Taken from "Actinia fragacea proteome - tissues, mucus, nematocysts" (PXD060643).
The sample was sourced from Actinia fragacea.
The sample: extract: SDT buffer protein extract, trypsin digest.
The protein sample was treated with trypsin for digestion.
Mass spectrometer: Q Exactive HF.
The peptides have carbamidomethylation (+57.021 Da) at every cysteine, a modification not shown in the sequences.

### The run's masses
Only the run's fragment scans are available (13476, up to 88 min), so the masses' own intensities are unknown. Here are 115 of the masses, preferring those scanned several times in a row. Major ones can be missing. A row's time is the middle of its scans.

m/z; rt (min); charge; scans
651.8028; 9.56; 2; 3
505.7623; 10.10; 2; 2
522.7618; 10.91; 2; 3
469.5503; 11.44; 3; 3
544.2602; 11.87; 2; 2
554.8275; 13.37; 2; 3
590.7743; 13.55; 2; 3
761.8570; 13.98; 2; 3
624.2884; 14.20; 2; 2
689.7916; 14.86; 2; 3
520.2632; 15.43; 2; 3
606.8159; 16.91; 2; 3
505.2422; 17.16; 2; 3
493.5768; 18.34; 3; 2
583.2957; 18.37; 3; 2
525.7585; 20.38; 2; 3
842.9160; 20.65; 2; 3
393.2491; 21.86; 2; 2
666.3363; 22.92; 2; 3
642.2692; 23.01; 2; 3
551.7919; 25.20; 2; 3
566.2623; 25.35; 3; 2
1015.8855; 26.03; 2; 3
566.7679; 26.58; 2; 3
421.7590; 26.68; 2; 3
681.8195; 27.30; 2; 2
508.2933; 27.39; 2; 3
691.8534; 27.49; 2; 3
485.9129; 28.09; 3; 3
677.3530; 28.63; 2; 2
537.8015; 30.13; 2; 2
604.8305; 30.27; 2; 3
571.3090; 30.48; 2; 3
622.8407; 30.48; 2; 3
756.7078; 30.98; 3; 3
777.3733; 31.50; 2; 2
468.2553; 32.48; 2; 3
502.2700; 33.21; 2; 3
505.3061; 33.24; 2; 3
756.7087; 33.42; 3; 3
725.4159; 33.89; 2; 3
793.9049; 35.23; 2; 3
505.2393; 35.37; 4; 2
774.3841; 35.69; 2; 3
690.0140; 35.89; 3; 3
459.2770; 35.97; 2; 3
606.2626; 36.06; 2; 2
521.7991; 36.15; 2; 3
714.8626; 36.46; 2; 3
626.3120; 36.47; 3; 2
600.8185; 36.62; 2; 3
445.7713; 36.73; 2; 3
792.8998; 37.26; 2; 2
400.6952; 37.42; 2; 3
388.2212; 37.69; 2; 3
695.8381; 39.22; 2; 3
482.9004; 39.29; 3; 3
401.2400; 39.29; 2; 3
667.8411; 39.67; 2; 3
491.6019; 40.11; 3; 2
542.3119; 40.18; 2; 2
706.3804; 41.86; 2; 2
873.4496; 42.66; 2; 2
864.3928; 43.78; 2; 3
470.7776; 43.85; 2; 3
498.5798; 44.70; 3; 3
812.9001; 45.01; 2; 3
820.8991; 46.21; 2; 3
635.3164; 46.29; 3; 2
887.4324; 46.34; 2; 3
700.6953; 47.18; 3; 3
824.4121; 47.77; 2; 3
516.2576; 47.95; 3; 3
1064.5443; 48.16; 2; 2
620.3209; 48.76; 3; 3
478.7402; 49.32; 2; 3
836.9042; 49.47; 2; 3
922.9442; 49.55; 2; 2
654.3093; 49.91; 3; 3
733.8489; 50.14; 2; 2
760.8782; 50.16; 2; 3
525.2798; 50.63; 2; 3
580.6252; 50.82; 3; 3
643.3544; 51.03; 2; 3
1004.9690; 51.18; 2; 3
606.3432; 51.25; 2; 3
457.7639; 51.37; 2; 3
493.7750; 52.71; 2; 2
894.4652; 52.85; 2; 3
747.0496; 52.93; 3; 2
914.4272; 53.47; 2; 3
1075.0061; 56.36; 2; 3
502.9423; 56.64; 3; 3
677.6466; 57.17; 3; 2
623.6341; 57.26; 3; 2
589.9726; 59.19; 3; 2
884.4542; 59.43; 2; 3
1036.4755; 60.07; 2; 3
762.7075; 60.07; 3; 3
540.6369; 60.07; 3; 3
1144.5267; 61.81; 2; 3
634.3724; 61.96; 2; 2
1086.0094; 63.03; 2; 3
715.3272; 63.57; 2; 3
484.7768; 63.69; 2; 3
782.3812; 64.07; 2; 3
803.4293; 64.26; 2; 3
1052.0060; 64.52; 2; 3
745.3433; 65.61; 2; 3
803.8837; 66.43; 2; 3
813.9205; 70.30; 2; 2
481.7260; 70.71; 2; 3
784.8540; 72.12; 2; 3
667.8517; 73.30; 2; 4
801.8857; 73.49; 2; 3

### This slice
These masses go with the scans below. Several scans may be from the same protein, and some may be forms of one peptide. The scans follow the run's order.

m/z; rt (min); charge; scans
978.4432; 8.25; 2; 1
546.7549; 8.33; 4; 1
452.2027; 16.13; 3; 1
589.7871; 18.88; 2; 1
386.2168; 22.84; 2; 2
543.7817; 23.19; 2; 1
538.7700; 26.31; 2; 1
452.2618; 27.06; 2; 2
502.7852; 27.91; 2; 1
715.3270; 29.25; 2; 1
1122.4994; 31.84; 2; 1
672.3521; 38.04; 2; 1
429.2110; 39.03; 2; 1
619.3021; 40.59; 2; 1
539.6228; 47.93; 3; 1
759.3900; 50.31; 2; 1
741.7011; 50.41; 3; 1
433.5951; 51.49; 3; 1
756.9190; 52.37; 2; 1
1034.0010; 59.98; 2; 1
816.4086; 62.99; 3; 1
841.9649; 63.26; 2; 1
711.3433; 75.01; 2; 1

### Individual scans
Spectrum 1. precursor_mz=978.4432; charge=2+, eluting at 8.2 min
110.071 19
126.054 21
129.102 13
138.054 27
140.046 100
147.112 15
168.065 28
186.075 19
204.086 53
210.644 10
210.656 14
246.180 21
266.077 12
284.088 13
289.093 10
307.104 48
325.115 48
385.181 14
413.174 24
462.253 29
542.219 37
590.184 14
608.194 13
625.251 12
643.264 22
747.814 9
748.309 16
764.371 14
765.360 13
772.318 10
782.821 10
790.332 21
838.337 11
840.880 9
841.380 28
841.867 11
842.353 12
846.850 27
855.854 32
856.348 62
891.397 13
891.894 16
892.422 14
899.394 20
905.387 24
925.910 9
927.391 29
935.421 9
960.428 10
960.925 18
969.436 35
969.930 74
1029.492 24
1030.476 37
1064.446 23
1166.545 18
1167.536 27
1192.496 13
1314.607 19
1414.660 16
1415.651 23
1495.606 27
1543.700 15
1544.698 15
Peptide matches:
* SSTHETFHHQTSNSEVK	very high, 99%
Annotation:
110.071 immonium H
129.102 y1-H2O
147.112 y1
246.180 y2
385.181 a4
413.174 b4
462.253 y4
542.219 b5
625.251 b6-H2O
643.264 b6
747.814 b13(2+)
764.371 y7
772.318 b7-H2O
782.821 b14-NH3(2+)
790.332 b7
840.880 y14(2+)
846.850 b15-H2O(2+)
855.854 b15(2+)
856.348 b15(2+)+i
891.397 y15(2+)
891.894 y15(2+)+i
892.422 y8
899.394 a8
905.387 b16(2+)
925.910 y16-H2O(2+)
927.391 b8
969.436 p-H2O(2+)
969.930 p-NH3(2+)
1029.492 y9
1064.446 b9
1166.545 y10
1192.496 b10
1414.660 y12
1415.651 y12+i
1543.700 y13
1544.698 y13+i

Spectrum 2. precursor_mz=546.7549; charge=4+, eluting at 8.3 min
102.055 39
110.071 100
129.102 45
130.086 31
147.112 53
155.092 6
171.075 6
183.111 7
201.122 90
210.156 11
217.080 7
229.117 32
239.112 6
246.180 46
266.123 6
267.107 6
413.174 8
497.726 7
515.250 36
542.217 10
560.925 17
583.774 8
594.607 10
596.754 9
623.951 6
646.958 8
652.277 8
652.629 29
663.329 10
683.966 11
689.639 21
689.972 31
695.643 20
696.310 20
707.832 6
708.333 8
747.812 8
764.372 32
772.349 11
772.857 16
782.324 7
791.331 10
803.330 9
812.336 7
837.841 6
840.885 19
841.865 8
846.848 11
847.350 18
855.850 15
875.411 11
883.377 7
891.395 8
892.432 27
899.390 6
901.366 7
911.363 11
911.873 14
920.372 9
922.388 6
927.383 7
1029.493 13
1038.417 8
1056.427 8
Compared with scan 1, this peptide measures about 228.12 Da heavier. Shared peaks include scan 1's y1, y2, y7, y8, y9 and y14(2+).
Peptide matches:
* VESSTHETFHHQTSNSEVK	very high, 99%
Annotation:
102.055 immonium E
110.071 immonium H
129.102 y1-H2O
130.086 y1-NH3
147.112 y1
201.122 a2
217.080 int ES
229.117 b2
239.112 int TH
246.180 y2
266.123 int HQ
267.107 int HE
413.174 int SSTH
515.250 y9(2+)
560.925 y14(3+)
583.774 y10(2+)
594.607 y15(3+)
652.629 y17(3+)
663.329 y6
695.643 y18(3+)
707.832 y12(2+)
708.333 y12(2+)+i
764.372 y7
772.349 y13(2+)
772.857 y13(2+)+i
840.885 y14(2+)
875.411 y8-NH3
892.432 y8
1029.493 y9

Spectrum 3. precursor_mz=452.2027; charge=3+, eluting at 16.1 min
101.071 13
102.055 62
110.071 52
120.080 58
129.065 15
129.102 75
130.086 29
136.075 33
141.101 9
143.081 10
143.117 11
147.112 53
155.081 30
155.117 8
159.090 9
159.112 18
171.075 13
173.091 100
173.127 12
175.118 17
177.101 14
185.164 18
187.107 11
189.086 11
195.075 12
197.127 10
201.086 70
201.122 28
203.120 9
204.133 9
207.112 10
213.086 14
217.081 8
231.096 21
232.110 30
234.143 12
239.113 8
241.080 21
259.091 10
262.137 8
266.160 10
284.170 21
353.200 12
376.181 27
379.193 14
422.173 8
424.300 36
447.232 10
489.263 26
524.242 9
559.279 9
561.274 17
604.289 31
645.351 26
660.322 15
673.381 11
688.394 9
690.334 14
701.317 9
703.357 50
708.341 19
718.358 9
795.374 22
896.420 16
Peptide matches:
* AEEETSFNYHK	very high, 99%
Annotation:
102.055 immonium E
110.071 immonium H
120.080 immonium F
129.102 y1-H2O
130.086 y1-NH3
136.075 immonium Y
147.112 y1
173.091 a2
201.086 b2
266.160 y2-H2O
284.170 y2
447.232 y3
561.274 y4
708.341 y5
795.374 y6
896.420 y7

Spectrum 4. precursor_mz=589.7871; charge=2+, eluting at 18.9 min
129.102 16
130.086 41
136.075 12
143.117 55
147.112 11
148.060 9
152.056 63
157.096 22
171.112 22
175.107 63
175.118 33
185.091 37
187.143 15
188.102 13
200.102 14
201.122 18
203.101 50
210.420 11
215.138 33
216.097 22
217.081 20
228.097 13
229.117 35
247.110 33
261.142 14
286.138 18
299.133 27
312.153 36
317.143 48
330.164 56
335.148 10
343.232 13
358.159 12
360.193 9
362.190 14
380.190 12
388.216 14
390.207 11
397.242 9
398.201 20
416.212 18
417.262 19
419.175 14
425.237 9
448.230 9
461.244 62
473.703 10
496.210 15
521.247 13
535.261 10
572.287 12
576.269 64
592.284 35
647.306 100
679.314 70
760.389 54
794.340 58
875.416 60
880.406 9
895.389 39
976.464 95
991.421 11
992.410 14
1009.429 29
Peptide matches:
* TTTDLADATNR	very high, 99%
Annotation:
175.107 a2
175.118 y1
185.091 b2-H2O
203.101 b2
286.138 b3-H2O
312.153 int TDL-H2O
330.164 int TDL
390.207 y3
419.175 b4
461.244 y4
576.269 y5
647.306 y6
760.389 y7
875.416 y8
976.464 y9
Another precursor seems to contribute: GLNTDSGSICR, 2+, precursor 590.28. Ions: b2 171.112, y2 335.148, y3 448.230, y4 535.261, y5 592.284, y6 679.314, y7 794.340, y8 895.389, y9 1009.429

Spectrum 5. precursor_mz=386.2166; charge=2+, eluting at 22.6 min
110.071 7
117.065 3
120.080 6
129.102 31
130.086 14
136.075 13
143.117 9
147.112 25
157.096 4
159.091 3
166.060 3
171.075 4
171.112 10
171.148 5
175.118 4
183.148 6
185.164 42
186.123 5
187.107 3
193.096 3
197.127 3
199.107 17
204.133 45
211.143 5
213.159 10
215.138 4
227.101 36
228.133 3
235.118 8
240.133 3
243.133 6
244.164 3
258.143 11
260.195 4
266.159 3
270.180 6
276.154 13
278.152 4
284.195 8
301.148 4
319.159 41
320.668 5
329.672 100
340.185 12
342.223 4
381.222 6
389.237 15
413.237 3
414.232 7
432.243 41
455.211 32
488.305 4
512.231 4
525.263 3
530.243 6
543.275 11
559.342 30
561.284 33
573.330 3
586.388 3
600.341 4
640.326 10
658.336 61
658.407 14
Peptide matches:
* IPEGEVK	low, 60%
Annotation:
129.102 y1-H2O
130.086 y1-NH3
147.112 y1
183.148 a2
211.143 b2
320.668 y6-H2O(2+)
329.672 y6(2+)
340.185 b3
414.232 y4-H2O
432.243 y4
512.231 int PEGEV
543.275 y5-H2O
561.284 y5
640.326 y6-H2O
658.336 y6

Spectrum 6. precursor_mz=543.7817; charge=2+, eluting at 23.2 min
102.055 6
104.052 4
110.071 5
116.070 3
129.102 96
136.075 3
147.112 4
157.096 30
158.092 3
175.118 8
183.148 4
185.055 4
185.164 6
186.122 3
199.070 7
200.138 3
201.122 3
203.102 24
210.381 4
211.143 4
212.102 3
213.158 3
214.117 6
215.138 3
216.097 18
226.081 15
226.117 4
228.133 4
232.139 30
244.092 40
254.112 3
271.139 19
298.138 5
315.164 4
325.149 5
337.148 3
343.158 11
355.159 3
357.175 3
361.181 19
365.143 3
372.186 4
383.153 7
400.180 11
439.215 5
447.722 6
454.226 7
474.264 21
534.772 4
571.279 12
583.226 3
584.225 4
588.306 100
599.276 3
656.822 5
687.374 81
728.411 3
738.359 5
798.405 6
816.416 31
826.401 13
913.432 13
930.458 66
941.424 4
Peptide matches:
* GVNEVNLEGR	very high, 99%
Annotation:
102.055 immonium E
129.102 a2
157.096 b2
158.092 y1-NH3
175.118 y1
186.122 int VN-CO
200.138 int NL-CO
214.117 int VN
216.097 int NE-CO
226.081 int NE-H2O
228.133 int NL
232.139 y2
244.092 int NE
254.112 b3-NH3
271.139 b3
325.149 int VNE-H2O
343.158 int VNE
357.175 int NLE
361.181 y3
372.186 a4
383.153 b4-NH3
400.180 b4
474.264 y4
534.772 p-H2O(2+)
571.279 y5-NH3
588.306 y5
687.374 y6
798.405 y7-H2O
816.416 y7
913.432 y8-NH3
930.458 y8

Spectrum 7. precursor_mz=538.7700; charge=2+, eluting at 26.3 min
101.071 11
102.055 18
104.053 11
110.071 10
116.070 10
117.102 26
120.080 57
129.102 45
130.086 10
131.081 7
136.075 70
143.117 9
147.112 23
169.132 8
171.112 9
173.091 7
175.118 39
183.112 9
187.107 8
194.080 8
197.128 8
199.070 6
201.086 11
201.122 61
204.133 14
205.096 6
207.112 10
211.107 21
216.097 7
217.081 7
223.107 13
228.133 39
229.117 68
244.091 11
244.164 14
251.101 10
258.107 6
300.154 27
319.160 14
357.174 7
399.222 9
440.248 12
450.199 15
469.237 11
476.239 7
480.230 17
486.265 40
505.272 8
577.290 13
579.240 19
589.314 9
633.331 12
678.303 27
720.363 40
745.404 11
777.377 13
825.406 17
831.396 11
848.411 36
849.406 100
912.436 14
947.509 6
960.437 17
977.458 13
Peptide matches:
* VEAVVEMDGK	very high, 99%
Annotation:
102.055 immonium E
104.053 immonium M
129.102 y1-H2O
130.086 y1-NH3
147.112 y1
187.107 y2-NH3
201.122 a2
204.133 y2
211.107 b2-H2O
229.117 b2
300.154 b3
319.160 y3
399.222 b4
450.199 y4
480.230 y9-H2O(2+)
579.240 y5
678.303 y6
777.377 y7
848.411 y8
960.437 y9-NH3
977.458 y9

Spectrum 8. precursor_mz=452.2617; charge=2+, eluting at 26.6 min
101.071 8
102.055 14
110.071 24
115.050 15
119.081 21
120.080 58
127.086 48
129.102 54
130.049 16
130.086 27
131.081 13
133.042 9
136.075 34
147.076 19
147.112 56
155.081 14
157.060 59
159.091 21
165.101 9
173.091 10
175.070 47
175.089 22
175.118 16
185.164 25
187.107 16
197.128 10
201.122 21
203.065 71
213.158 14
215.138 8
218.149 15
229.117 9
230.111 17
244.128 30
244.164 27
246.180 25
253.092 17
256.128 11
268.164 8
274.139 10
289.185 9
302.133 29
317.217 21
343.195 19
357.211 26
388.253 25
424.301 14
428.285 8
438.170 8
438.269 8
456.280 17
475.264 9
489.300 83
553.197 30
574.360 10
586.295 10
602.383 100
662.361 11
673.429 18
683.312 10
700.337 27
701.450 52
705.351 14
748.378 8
Peptide matches:
* SDVLTAAVK	very high, 99%
Annotation:
129.102 y1-H2O
130.086 y1-NH3
147.112 y1
175.070 a2
203.065 b2
244.128 int TAA
246.180 y2
274.139 a3
302.133 b3
317.217 y3
343.195 int TAAV
357.211 int LTAA
388.253 y4
489.300 y5
602.383 y6
701.450 y7

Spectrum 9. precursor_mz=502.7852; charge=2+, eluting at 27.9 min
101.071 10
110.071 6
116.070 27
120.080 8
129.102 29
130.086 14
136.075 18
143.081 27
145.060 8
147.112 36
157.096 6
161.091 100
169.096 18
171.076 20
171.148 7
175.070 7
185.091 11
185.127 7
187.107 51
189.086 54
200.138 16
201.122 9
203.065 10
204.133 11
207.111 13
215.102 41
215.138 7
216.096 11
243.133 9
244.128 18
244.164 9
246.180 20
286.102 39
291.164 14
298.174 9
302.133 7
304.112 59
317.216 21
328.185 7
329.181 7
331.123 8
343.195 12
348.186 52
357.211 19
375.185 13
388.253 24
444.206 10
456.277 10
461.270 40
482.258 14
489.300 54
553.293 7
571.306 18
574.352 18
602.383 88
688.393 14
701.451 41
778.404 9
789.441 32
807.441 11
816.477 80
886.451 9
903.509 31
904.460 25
Relative to scan 8, this peptide measures about 101.05 Da heavier. The peaks in common include that scan's y1, y2, y3, y4, y5, y6 and y7. Shifted by that mass: that scan's b2 to 304.112 (b3 here).
Peptide matches:
* TSDVLTAAVK	very high, 99%
Annotation:
129.102 y1-H2O
130.086 y1-NH3
143.081 int AA
147.112 y1
161.091 a2
171.076 b2-H2O
175.070 int SD-CO
187.107 int DV-CO
189.086 b2
203.065 int SD
215.102 int DV
215.138 int LT
244.128 int TAA
246.180 y2
286.102 b3-H2O
302.133 int SDV
304.112 b3
317.216 y3
328.185 int DVL
343.195 int TAAV
357.211 int LTAA
388.253 y4
489.300 y5
602.383 y6
701.451 y7
816.477 y8
903.509 y9

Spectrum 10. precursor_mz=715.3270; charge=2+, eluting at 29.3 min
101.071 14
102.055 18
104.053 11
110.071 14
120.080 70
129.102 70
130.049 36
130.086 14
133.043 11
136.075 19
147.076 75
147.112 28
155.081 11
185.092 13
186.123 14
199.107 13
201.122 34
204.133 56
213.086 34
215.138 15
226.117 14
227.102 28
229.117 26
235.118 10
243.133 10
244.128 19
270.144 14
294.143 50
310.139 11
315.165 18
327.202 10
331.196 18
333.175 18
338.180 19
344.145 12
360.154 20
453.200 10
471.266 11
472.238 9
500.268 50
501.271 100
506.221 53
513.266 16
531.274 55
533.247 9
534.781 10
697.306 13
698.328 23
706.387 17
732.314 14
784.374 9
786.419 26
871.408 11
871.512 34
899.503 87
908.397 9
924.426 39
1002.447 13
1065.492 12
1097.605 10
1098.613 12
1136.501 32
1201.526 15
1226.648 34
Peptide matches:
* VEDKPEPEPDFQ	very high, 99%
Annotation:
101.071 immonium Q
102.055 immonium E
120.080 immonium F
130.049 y1-NH3
147.076 y1
201.122 a2
229.117 b2
294.143 y2
344.145 b3
360.154 int PDF
472.238 b4
506.221 y4
698.328 b6
732.314 y6
924.426 b8
1136.501 b10
1201.526 y10

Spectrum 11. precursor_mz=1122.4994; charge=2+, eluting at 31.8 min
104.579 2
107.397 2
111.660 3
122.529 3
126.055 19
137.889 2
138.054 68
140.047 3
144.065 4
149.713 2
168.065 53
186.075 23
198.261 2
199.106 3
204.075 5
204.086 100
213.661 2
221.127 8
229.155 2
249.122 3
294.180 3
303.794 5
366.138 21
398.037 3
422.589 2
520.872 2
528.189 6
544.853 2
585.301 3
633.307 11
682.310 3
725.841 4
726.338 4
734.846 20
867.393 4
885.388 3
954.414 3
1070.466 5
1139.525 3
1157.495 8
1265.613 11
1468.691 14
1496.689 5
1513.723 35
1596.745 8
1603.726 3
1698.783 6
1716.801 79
Peptide matches:
* TFPTLSGQGSYNN[Glycan:HexNAc2Hex2]K	high, 90%
Annotation:
138.054 HexNAc fragment oxonium
144.065 HexNAc fragment oxonium
168.065 HexNAc-2H2O oxonium
186.075 HexNAc-H2O oxonium
199.106 int PT
204.086 HexNAc oxonium
221.127 a2
249.122 b2
366.138 HexHexNAc oxonium
528.189 Hex2HexNAc oxonium
633.307 y12(2+)
682.310 y6
867.393 y8
954.414 y9
1139.525 b11
1265.613 y12
1513.723 Y0
1716.801 Y1

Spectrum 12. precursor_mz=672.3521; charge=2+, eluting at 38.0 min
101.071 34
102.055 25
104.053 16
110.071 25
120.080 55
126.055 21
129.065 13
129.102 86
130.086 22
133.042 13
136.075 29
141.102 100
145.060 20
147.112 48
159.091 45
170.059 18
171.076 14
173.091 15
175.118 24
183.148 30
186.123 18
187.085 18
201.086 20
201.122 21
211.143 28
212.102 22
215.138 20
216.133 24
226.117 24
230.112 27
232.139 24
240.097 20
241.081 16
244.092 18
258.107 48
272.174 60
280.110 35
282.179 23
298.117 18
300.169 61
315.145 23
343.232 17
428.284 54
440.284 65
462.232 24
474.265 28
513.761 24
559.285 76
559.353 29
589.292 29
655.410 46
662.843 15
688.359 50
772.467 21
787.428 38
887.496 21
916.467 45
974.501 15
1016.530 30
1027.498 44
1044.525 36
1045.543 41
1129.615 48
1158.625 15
Peptide matches:
* IWQEVVDNNVK	very high, 99%
Annotation:
101.071 immonium Q
102.055 immonium E
129.102 y1-H2O
130.086 y1-NH3
147.112 y1
159.091 immonium W
272.174 a2
300.169 b2
474.265 y4
513.761 y9-H2O(2+)
589.292 y5
688.359 y6
787.428 y7
916.467 y8
1027.498 y9-NH3
1044.525 y9

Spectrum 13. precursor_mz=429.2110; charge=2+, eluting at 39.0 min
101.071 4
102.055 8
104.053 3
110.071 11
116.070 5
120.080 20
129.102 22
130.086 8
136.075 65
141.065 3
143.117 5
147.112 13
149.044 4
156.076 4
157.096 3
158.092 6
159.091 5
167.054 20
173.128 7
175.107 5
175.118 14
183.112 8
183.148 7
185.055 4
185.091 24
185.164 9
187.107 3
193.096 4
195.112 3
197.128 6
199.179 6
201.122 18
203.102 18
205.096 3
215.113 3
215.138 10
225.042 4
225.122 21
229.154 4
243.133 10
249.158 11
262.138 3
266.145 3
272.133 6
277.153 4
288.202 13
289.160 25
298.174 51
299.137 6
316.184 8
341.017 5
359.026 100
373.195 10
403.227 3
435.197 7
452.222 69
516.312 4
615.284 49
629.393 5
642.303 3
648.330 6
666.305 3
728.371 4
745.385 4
Peptide matches:
* [Acetyl]-SLYYGGR	very high, 99%
Annotation:
102.055 a1
136.075 immonium Y
158.092 y1-NH3
175.118 y1
215.113 y2-NH3
215.138 a2
225.122 b2-H2O
243.133 b2
272.133 y3-NH3
289.160 y3
435.197 y4-NH3
452.222 y4
615.284 y5
728.371 y6

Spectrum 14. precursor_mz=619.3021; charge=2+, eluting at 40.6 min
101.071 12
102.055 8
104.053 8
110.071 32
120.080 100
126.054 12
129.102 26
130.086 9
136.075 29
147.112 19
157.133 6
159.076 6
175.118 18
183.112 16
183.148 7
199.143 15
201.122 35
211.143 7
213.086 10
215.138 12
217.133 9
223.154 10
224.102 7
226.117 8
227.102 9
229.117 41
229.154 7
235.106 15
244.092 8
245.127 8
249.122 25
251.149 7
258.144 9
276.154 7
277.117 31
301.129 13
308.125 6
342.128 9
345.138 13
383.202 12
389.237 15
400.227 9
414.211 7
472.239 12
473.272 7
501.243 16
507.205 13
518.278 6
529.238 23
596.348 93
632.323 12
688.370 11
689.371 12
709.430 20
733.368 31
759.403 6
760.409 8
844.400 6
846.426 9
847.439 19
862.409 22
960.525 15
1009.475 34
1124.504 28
Peptide matches:
* IDFETNELEK	very high, 99%
Annotation:
102.055 immonium E
120.080 immonium F
129.102 y1-H2O
130.086 y1-NH3
147.112 y1
201.122 a2
229.117 b2
258.144 y2-H2O
276.154 y2
345.138 int ETN
389.237 y3
518.278 y4
632.323 y5
733.368 y6
844.400 y7-H2O
862.409 y7
1009.475 y8
1124.504 y9

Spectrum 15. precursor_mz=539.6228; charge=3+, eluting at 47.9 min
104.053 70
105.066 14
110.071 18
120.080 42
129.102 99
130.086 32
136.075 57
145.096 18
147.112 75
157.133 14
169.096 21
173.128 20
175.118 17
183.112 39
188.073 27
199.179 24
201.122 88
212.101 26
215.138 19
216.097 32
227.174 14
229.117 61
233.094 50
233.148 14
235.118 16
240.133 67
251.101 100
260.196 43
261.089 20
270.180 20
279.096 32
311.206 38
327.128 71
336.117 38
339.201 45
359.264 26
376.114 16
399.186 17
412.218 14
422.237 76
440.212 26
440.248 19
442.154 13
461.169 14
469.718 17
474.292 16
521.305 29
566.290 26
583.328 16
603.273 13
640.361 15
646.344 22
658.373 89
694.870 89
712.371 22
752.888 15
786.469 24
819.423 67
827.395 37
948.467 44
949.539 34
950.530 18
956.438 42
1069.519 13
Peptide matches:
* IDPNDLYKPSDVLK	very high, 99%
Annotation:
129.102 y1-H2O
130.086 y1-NH3
136.075 immonium Y
147.112 y1
201.122 a2
229.117 b2
260.196 y2
327.128 int DPN
359.264 y3
399.186 int PSDV
412.218 a4
440.212 b4
442.154 int DPND
474.292 y4
603.273 int PNDLY
640.361 y6-H2O
646.344 y11(2+)
658.373 y6
694.870 y12(2+)
786.469 y7
949.539 y8

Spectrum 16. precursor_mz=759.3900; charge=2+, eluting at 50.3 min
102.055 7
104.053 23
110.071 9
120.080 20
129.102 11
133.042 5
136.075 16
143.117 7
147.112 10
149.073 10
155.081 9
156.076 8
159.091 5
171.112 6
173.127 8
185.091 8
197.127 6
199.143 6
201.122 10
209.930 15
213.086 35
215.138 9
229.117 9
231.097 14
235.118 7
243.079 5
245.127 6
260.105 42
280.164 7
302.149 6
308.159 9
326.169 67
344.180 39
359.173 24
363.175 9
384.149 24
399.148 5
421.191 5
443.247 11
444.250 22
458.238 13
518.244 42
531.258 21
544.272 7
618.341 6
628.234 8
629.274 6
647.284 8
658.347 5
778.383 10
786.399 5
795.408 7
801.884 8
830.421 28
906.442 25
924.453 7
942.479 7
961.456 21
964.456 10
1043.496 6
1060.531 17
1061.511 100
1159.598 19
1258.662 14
Peptide matches:
* MQVVVMPDEGVSVK	very high, 99%
Annotation:
102.055 immonium E
104.053 immonium M
129.102 y1-H2O
147.112 y1
243.079 b2-NH3
260.105 b2
359.173 b3
399.148 int PDEG
458.238 b4
618.341 y6
830.421 y8
961.456 y9
1043.496 y10-NH3
1060.531 y10
1159.598 y11
1258.662 y12

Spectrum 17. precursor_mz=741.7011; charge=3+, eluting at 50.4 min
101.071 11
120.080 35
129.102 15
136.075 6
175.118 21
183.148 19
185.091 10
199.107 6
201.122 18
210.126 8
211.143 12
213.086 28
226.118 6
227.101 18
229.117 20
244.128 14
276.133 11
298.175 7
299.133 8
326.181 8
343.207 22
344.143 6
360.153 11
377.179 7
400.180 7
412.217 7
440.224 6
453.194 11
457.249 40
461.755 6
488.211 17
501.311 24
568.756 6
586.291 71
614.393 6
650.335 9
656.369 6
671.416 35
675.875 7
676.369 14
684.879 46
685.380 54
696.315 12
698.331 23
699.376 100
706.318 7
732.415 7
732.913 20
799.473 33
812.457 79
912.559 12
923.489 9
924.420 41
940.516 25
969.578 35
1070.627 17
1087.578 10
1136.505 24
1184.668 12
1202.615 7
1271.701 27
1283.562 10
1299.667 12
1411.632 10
Against scan 10, this peptide measures about 793.44 Da heavier. Shared peaks include scan 10's b2, b3, b6, b8 and b10. Moved by the same mass: scan 10's y1 to 940.516 (y8 here), y2 to 1087.578 (y9 here), y4 to 1299.667 (y11 here).
Peptide matches:
* VEDKPEPEPDFQLLENPAR	very high, 99%
Annotation:
101.071 immonium Q
120.080 immonium F
175.118 y1
185.091 int PD-CO
199.107 int PE-CO
201.122 a2
213.086 int PD
227.101 int PE
229.117 b2
244.128 int DK
276.133 int FQ
326.181 y3-NH3
343.207 y3
344.143 b3
360.153 int PDF
440.224 y4-NH3
453.194 int PEPE
457.249 y4
461.755 y8-H2O(2+)
488.211 int PDFQ
568.756 b10(2+)
586.291 y5
650.335 y11(2+)
698.331 b6
699.376 y6
706.318 b12(2+)
812.457 y7
923.489 y8-NH3
924.420 b8
940.516 y8
1087.578 y9
1136.505 b10
1202.615 y10
1283.562 b11
1299.667 y11
1411.632 b12
Another precursor seems to contribute: LPSNTGLQGIGGIVR, 2+, precursor 741.42. Ions: b2 211.143, b3 298.175, b4 412.217, y5 501.311, y6 614.393, y7 671.416, y8 799.473, y9 912.559, y10 969.578, y11 1070.627, y12 1184.668, y13 1271.701

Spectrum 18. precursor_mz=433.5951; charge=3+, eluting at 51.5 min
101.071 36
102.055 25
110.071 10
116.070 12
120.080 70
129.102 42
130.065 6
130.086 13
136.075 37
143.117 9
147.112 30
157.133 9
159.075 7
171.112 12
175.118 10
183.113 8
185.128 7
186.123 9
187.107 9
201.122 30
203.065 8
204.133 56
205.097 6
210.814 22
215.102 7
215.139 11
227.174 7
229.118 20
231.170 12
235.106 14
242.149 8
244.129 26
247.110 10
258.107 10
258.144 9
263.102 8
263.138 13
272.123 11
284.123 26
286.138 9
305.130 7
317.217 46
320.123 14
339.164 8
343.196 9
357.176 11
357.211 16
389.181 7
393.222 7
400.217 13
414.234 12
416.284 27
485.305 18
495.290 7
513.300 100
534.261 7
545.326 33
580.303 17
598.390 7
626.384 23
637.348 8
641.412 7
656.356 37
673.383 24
Peptide matches:
* KDVGLLQEVLGK	very high, 99%
Annotation:
101.071 immonium Q
102.055 immonium E
129.102 y1-H2O
130.086 y1-NH3
147.112 y1
186.123 y2-H2O
187.107 y2-NH3
204.133 y2
244.129 b2
272.123 int DVG
317.217 y3
339.164 int QEV-H2O
343.196 b3
357.176 int QEV
400.217 b4
416.284 y4
485.305 a5
495.290 b5-H2O
513.300 b5
545.326 y5
598.390 a6
626.384 b6
656.356 y6-NH3
673.383 y6

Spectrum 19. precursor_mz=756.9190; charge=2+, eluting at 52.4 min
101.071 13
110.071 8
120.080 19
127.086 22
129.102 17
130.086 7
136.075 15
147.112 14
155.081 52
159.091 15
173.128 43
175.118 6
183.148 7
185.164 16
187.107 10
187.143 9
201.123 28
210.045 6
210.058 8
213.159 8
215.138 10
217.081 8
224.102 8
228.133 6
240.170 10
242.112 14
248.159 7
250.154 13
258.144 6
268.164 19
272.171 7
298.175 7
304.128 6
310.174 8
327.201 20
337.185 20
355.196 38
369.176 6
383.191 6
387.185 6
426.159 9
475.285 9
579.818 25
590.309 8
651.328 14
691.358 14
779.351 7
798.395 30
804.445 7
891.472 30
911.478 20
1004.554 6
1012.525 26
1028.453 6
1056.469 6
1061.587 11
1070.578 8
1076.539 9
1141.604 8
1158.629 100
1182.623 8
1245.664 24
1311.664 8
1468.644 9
Peptide matches:
* GPLSPGISLTDNITK	very high, 99%
Annotation:
127.086 a2
129.102 y1-H2O
130.086 y1-NH3
147.112 y1
155.081 b2
173.128 int LS-CO
187.143 int LT-CO
201.123 int LS
215.138 int LT
217.081 int TD
224.102 int SPG-H2O
228.133 int NI
240.170 a3
242.112 int SPG
248.159 y2
250.154 b3-H2O
258.144 int GIS
268.164 b3
298.175 int PLS
327.201 a4
337.185 b4-H2O
355.196 b4
475.285 y4
579.818 y11(2+)
590.309 y5
691.358 y6
804.445 y7
891.472 y8
1004.554 y9
1061.587 y10
1141.604 y11-NH3
1158.629 y11
1245.664 y12

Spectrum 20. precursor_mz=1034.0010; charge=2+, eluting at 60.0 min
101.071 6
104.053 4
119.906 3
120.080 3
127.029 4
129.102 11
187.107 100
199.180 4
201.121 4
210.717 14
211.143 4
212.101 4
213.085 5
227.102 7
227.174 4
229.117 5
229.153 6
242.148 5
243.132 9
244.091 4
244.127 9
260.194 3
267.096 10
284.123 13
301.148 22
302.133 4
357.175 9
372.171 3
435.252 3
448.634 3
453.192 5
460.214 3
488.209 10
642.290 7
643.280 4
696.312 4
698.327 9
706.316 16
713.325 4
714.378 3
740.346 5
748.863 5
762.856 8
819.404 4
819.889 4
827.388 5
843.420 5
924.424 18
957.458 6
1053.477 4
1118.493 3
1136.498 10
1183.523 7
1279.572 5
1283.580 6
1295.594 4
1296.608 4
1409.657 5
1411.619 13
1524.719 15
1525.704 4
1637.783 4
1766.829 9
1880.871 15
Against scan 17, the neutral mass is about 156.09 Da lighter. The peaks in common include that scan's b2, b6, b8, b10, b11, b12 and b12(2+). Moved by the same mass: scan 17's y3 to 187.107 (y2 here), y4 to 301.148 (y3 here).
Peptide matches:
* VEDKPEPEPDFQLLENPA	very high, 99%
Annotation:
101.071 immonium Q
120.080 immonium F
187.107 y2
199.180 int LL-CO
201.121 a2
212.101 int NP
213.085 int PD
227.102 int PE
227.174 int LL
229.117 b2
242.148 int QL
243.132 int LE
244.091 int EN
244.127 int DK
284.123 y3-NH3
301.148 y3
357.175 int LEN
453.192 int PEPE
488.209 int PDFQ
642.290 b11(2+)
698.327 b6
706.316 b12(2+)
714.378 int PDFQLL
762.856 b13(2+)
819.404 b14(2+)
924.424 b8
1118.493 b10-H2O
1136.498 b10
1283.580 b11
1411.619 b12
1524.719 b13
1637.783 b14
1766.829 b15
1880.871 b16

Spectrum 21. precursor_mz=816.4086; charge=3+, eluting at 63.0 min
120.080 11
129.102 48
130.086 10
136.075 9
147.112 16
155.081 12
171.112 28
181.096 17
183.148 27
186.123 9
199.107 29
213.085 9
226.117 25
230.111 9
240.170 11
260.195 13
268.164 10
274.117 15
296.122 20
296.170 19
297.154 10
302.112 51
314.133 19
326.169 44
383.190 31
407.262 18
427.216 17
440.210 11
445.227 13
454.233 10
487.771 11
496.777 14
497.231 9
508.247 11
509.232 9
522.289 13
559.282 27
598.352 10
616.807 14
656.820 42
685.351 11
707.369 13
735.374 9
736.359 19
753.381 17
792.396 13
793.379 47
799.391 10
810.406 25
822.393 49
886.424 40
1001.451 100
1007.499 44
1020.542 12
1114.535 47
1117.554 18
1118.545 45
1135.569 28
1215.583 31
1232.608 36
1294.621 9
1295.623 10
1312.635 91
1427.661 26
Peptide matches:
* QGKPN[Deamidated]GGLGPIDPTIDSNYDFLK	very high, 99%
Annotation:
120.080 immonium F
129.102 y1-H2O
130.086 y1-NH3
136.075 immonium Y
147.112 y1
155.081 int GP
171.112 int GL
181.096 int PT-H2O
186.123 int GK
199.107 int PT
213.085 int PN[Deamidated]
260.195 y2
268.164 int LGP
296.122 int DPT-H2O
296.170 b3-H2O
297.154 b3-NH3
314.133 int DPT
326.169 int PID
383.190 int GPID
407.262 y3
427.216 int IDPT
440.210 int PN[Deamidated]GGL
445.227 b10-H2O(2+)
454.233 b10(2+)
497.231 int PN[Deamidated]GGLG
508.247 b5-H2O
509.232 b5-NH3
522.289 y4
559.282 b12-H2O(2+)
656.820 y11(2+)
685.351 y5
735.374 b8-H2O
736.359 b8-NH3
753.381 b8
792.396 b9-H2O
793.379 b9-NH3
799.391 y6
810.406 b9
886.424 y7
1001.451 y8
1020.542 b11
1114.535 y9
1117.554 b12-H2O
1118.545 b12-NH3
1135.569 b12
1215.583 y10
1232.608 b13
1294.621 y11-H2O
1295.623 y11-H2O+i
1312.635 y11
1427.661 y12

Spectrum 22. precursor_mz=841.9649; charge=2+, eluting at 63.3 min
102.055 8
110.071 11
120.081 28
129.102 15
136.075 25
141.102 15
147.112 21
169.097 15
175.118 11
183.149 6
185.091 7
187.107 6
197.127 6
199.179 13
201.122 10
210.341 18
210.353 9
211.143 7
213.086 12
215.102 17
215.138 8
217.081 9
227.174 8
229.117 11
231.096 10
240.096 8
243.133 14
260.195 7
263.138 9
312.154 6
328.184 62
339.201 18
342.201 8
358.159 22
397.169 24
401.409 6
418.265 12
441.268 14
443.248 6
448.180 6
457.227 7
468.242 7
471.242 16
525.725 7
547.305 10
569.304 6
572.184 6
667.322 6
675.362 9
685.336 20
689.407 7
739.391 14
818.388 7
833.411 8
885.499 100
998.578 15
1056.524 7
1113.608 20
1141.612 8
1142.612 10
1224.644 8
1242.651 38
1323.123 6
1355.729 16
Peptide matches:
* VDIIEDIPLQETAVK	very high, 99%
Annotation:
102.055 immonium E
129.102 y1-H2O
147.112 y1
183.149 int IP-CO
187.107 a2
199.179 int II-CO
201.122 int DI-CO
211.143 int IP
213.086 int ET-H2O
215.102 b2
215.138 int IE-CO
227.174 int II
229.117 int DI
231.096 int ET
243.133 int IE
328.184 b3
339.201 int PLQ
342.201 int DII
358.159 int IED
418.265 y4
441.268 b4
443.248 y8(2+)
468.242 int PLQE
471.242 int DIIE
547.305 y5
667.322 b6-H2O
675.362 y6
685.336 b6
885.499 y8
998.578 y9
1113.608 y10
1224.644 y11-H2O
1242.651 y11
1355.729 y12

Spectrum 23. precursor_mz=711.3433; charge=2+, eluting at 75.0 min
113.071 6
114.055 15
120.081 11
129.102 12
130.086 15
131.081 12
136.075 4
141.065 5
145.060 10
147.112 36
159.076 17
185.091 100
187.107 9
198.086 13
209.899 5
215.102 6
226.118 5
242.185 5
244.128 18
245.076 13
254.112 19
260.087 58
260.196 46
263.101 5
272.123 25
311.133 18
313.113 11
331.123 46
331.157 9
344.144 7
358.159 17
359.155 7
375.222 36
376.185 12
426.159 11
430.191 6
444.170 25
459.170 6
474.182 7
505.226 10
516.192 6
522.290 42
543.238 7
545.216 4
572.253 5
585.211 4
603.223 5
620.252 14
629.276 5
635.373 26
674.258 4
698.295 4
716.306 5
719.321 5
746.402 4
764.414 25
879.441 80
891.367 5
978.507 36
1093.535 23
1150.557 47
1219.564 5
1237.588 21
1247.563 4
Peptide matches:
* [Acetyl]-AASGDVDELFDIK	very high, 99%
Annotation:
114.055 b1
120.081 immonium F
129.102 y1-H2O
130.086 y1-NH3
131.081 int AS-CO
141.065 int AS-H2O
145.060 int SG
147.112 y1
159.076 int AS
185.091 b2
187.107 int DV-CO
215.102 int DV
242.185 y2-H2O
244.128 a3
245.076 int DE
254.112 b3-H2O
260.087 int SGD
260.196 y2
263.101 int FD
272.123 b3
311.133 b4-H2O
331.123 int ASGD
344.144 int VDE
358.159 int DEL
359.155 int SGDV
375.222 y3
376.185 int LFD
426.159 b5-H2O
444.170 b5
459.170 int DVDE
505.226 int DELF
522.290 y4
543.238 b6
635.373 y5
746.402 y6-H2O
764.414 y6
879.441 y7
978.507 y8
1093.535 y9
1150.557 y10
1237.588 y11

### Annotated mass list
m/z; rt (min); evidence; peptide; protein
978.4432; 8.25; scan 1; SSTHETFHHQTSNSEVK; Lethal(2) giant larvae protein homolog 1-like isoform X1 (A0A6P8I5D4)
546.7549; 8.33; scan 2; VESSTHETFHHQTSNSEVK; Lethal(2) giant larvae protein homolog 1-like isoform X1 (A0A6P8I5D4)
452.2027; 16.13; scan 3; AEEETSFNYHK; Structural maintenance of chromosomes protein (A0A6P8H0W8)
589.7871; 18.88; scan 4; TTTDLADATNR; Beta-hexosaminidase (A0A6P8HD84)
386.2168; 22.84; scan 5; IPEGEVK (uncertain); -
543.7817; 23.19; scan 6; GVNEVNLEGR; Uncharacterized protein LOC116301762 (A0A6P8IJX0)
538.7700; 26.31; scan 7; VEAVVEMDGK; Uncharacterized protein LOC116301762 (A0A6P8IJX0)
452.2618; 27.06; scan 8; SDVLTAAVK; Beta-hexosaminidase (A0A6P8HD84)
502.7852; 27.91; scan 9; TSDVLTAAVK; Beta-hexosaminidase (A0A6P8HD84)
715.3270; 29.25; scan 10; VEDKPEPEPDFQ; 26S proteasome non-ATPase regulatory subunit 1 (A0A6P8I2Z3)
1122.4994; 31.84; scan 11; TFPTLSGQGSYNN[Glycan:HexNAc2Hex2]K; Beta-hexosaminidase (A0A6P8HD84)
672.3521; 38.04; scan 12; IWQEVVDNNVK; Beta-hexosaminidase (A0A6P8HD84)
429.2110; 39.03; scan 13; [Acetyl]-SLYYGGR; Uncharacterized protein LOC116301762 (A0A6P8IJX0)
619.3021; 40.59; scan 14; IDFETNELEK; Structural maintenance of chromosomes protein (A0A6P8H0W8)
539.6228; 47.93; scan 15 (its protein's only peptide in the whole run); IDPNDLYKPSDVLK; Elastase-1-like (A0A6P8I2Y9) (rests on one peptide)
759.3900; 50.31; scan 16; MQVVVMPDEGVSVK; Lethal(2) giant larvae protein homolog 1-like isoform X1 (A0A6P8I5D4)
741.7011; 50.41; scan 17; VEDKPEPEPDFQLLENPAR; 26S proteasome non-ATPase regulatory subunit 1 (A0A6P8I2Z3)
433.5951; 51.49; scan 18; KDVGLLQEVLGK; Hsp90 chaperone protein kinase-targeting subunit (A0A6P8HY62)
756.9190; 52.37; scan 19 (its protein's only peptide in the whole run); GPLSPGISLTDNITK; Nuclear inhibitor of protein phosphatase 1 (A0A6P8HWH7) (rests on one peptide)
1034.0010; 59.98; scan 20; VEDKPEPEPDFQLLENPA; 26S proteasome non-ATPase regulatory subunit 1 (A0A6P8I2Z3)
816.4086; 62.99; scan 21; QGKPN[Deamidated]GGLGPIDPTIDSNYDFLK; Beta-hexosaminidase (A0A6P8HD84)
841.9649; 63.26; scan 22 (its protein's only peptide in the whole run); VDIIEDIPLQETAVK; SH3 domain-containing protein 19-like (A0A6P8HR69) (rests on one peptide)
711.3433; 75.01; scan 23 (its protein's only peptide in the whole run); [Acetyl]-AASGDVDELFDIK; Coatomer subunit epsilon (A0A6P8H8Q5) (rests on one peptide)

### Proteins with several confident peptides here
- Scans 1, 2 and 16: 3 peptides of Lethal(2) giant larvae protein homolog 1-like isoform X1 (LOC116296285, A0A6P8I5D4, Actinia tenebrosa). These scans cover residues 1037-1050 and 1055-1073 of its 1192 residues.
- Scans 3 and 14: 2 peptides of Structural maintenance of chromosomes protein (LOC116286877, A0A6P8H0W8, Actinia tenebrosa). These scans cover residues 178-188 and 859-868 of its 1231 residues.
- Scans 4, 8, 9, 11, 12 and 21: 6 peptides of Beta-hexosaminidase (LOC116287940, A0A6P8HD84, Actinia tenebrosa). These scans cover residues 82-91, 236-249, 299-321, 391-401 and 504-514 of its 547 residues.
- Scans 6, 7 and 13: 3 peptides of Uncharacterized protein LOC116301762 (LOC116301762, A0A6P8IJX0, Actinia tenebrosa). These scans cover residues 2-8, 23-32 and 48-57 of its 557 residues.
- Scans 10, 17 and 20: 3 peptides of 26S proteasome non-ATPase regulatory subunit 1 (LOC116295565, A0A6P8I2Z3, Actinia tenebrosa). These scans cover residues 932-950 of its 1023 residues.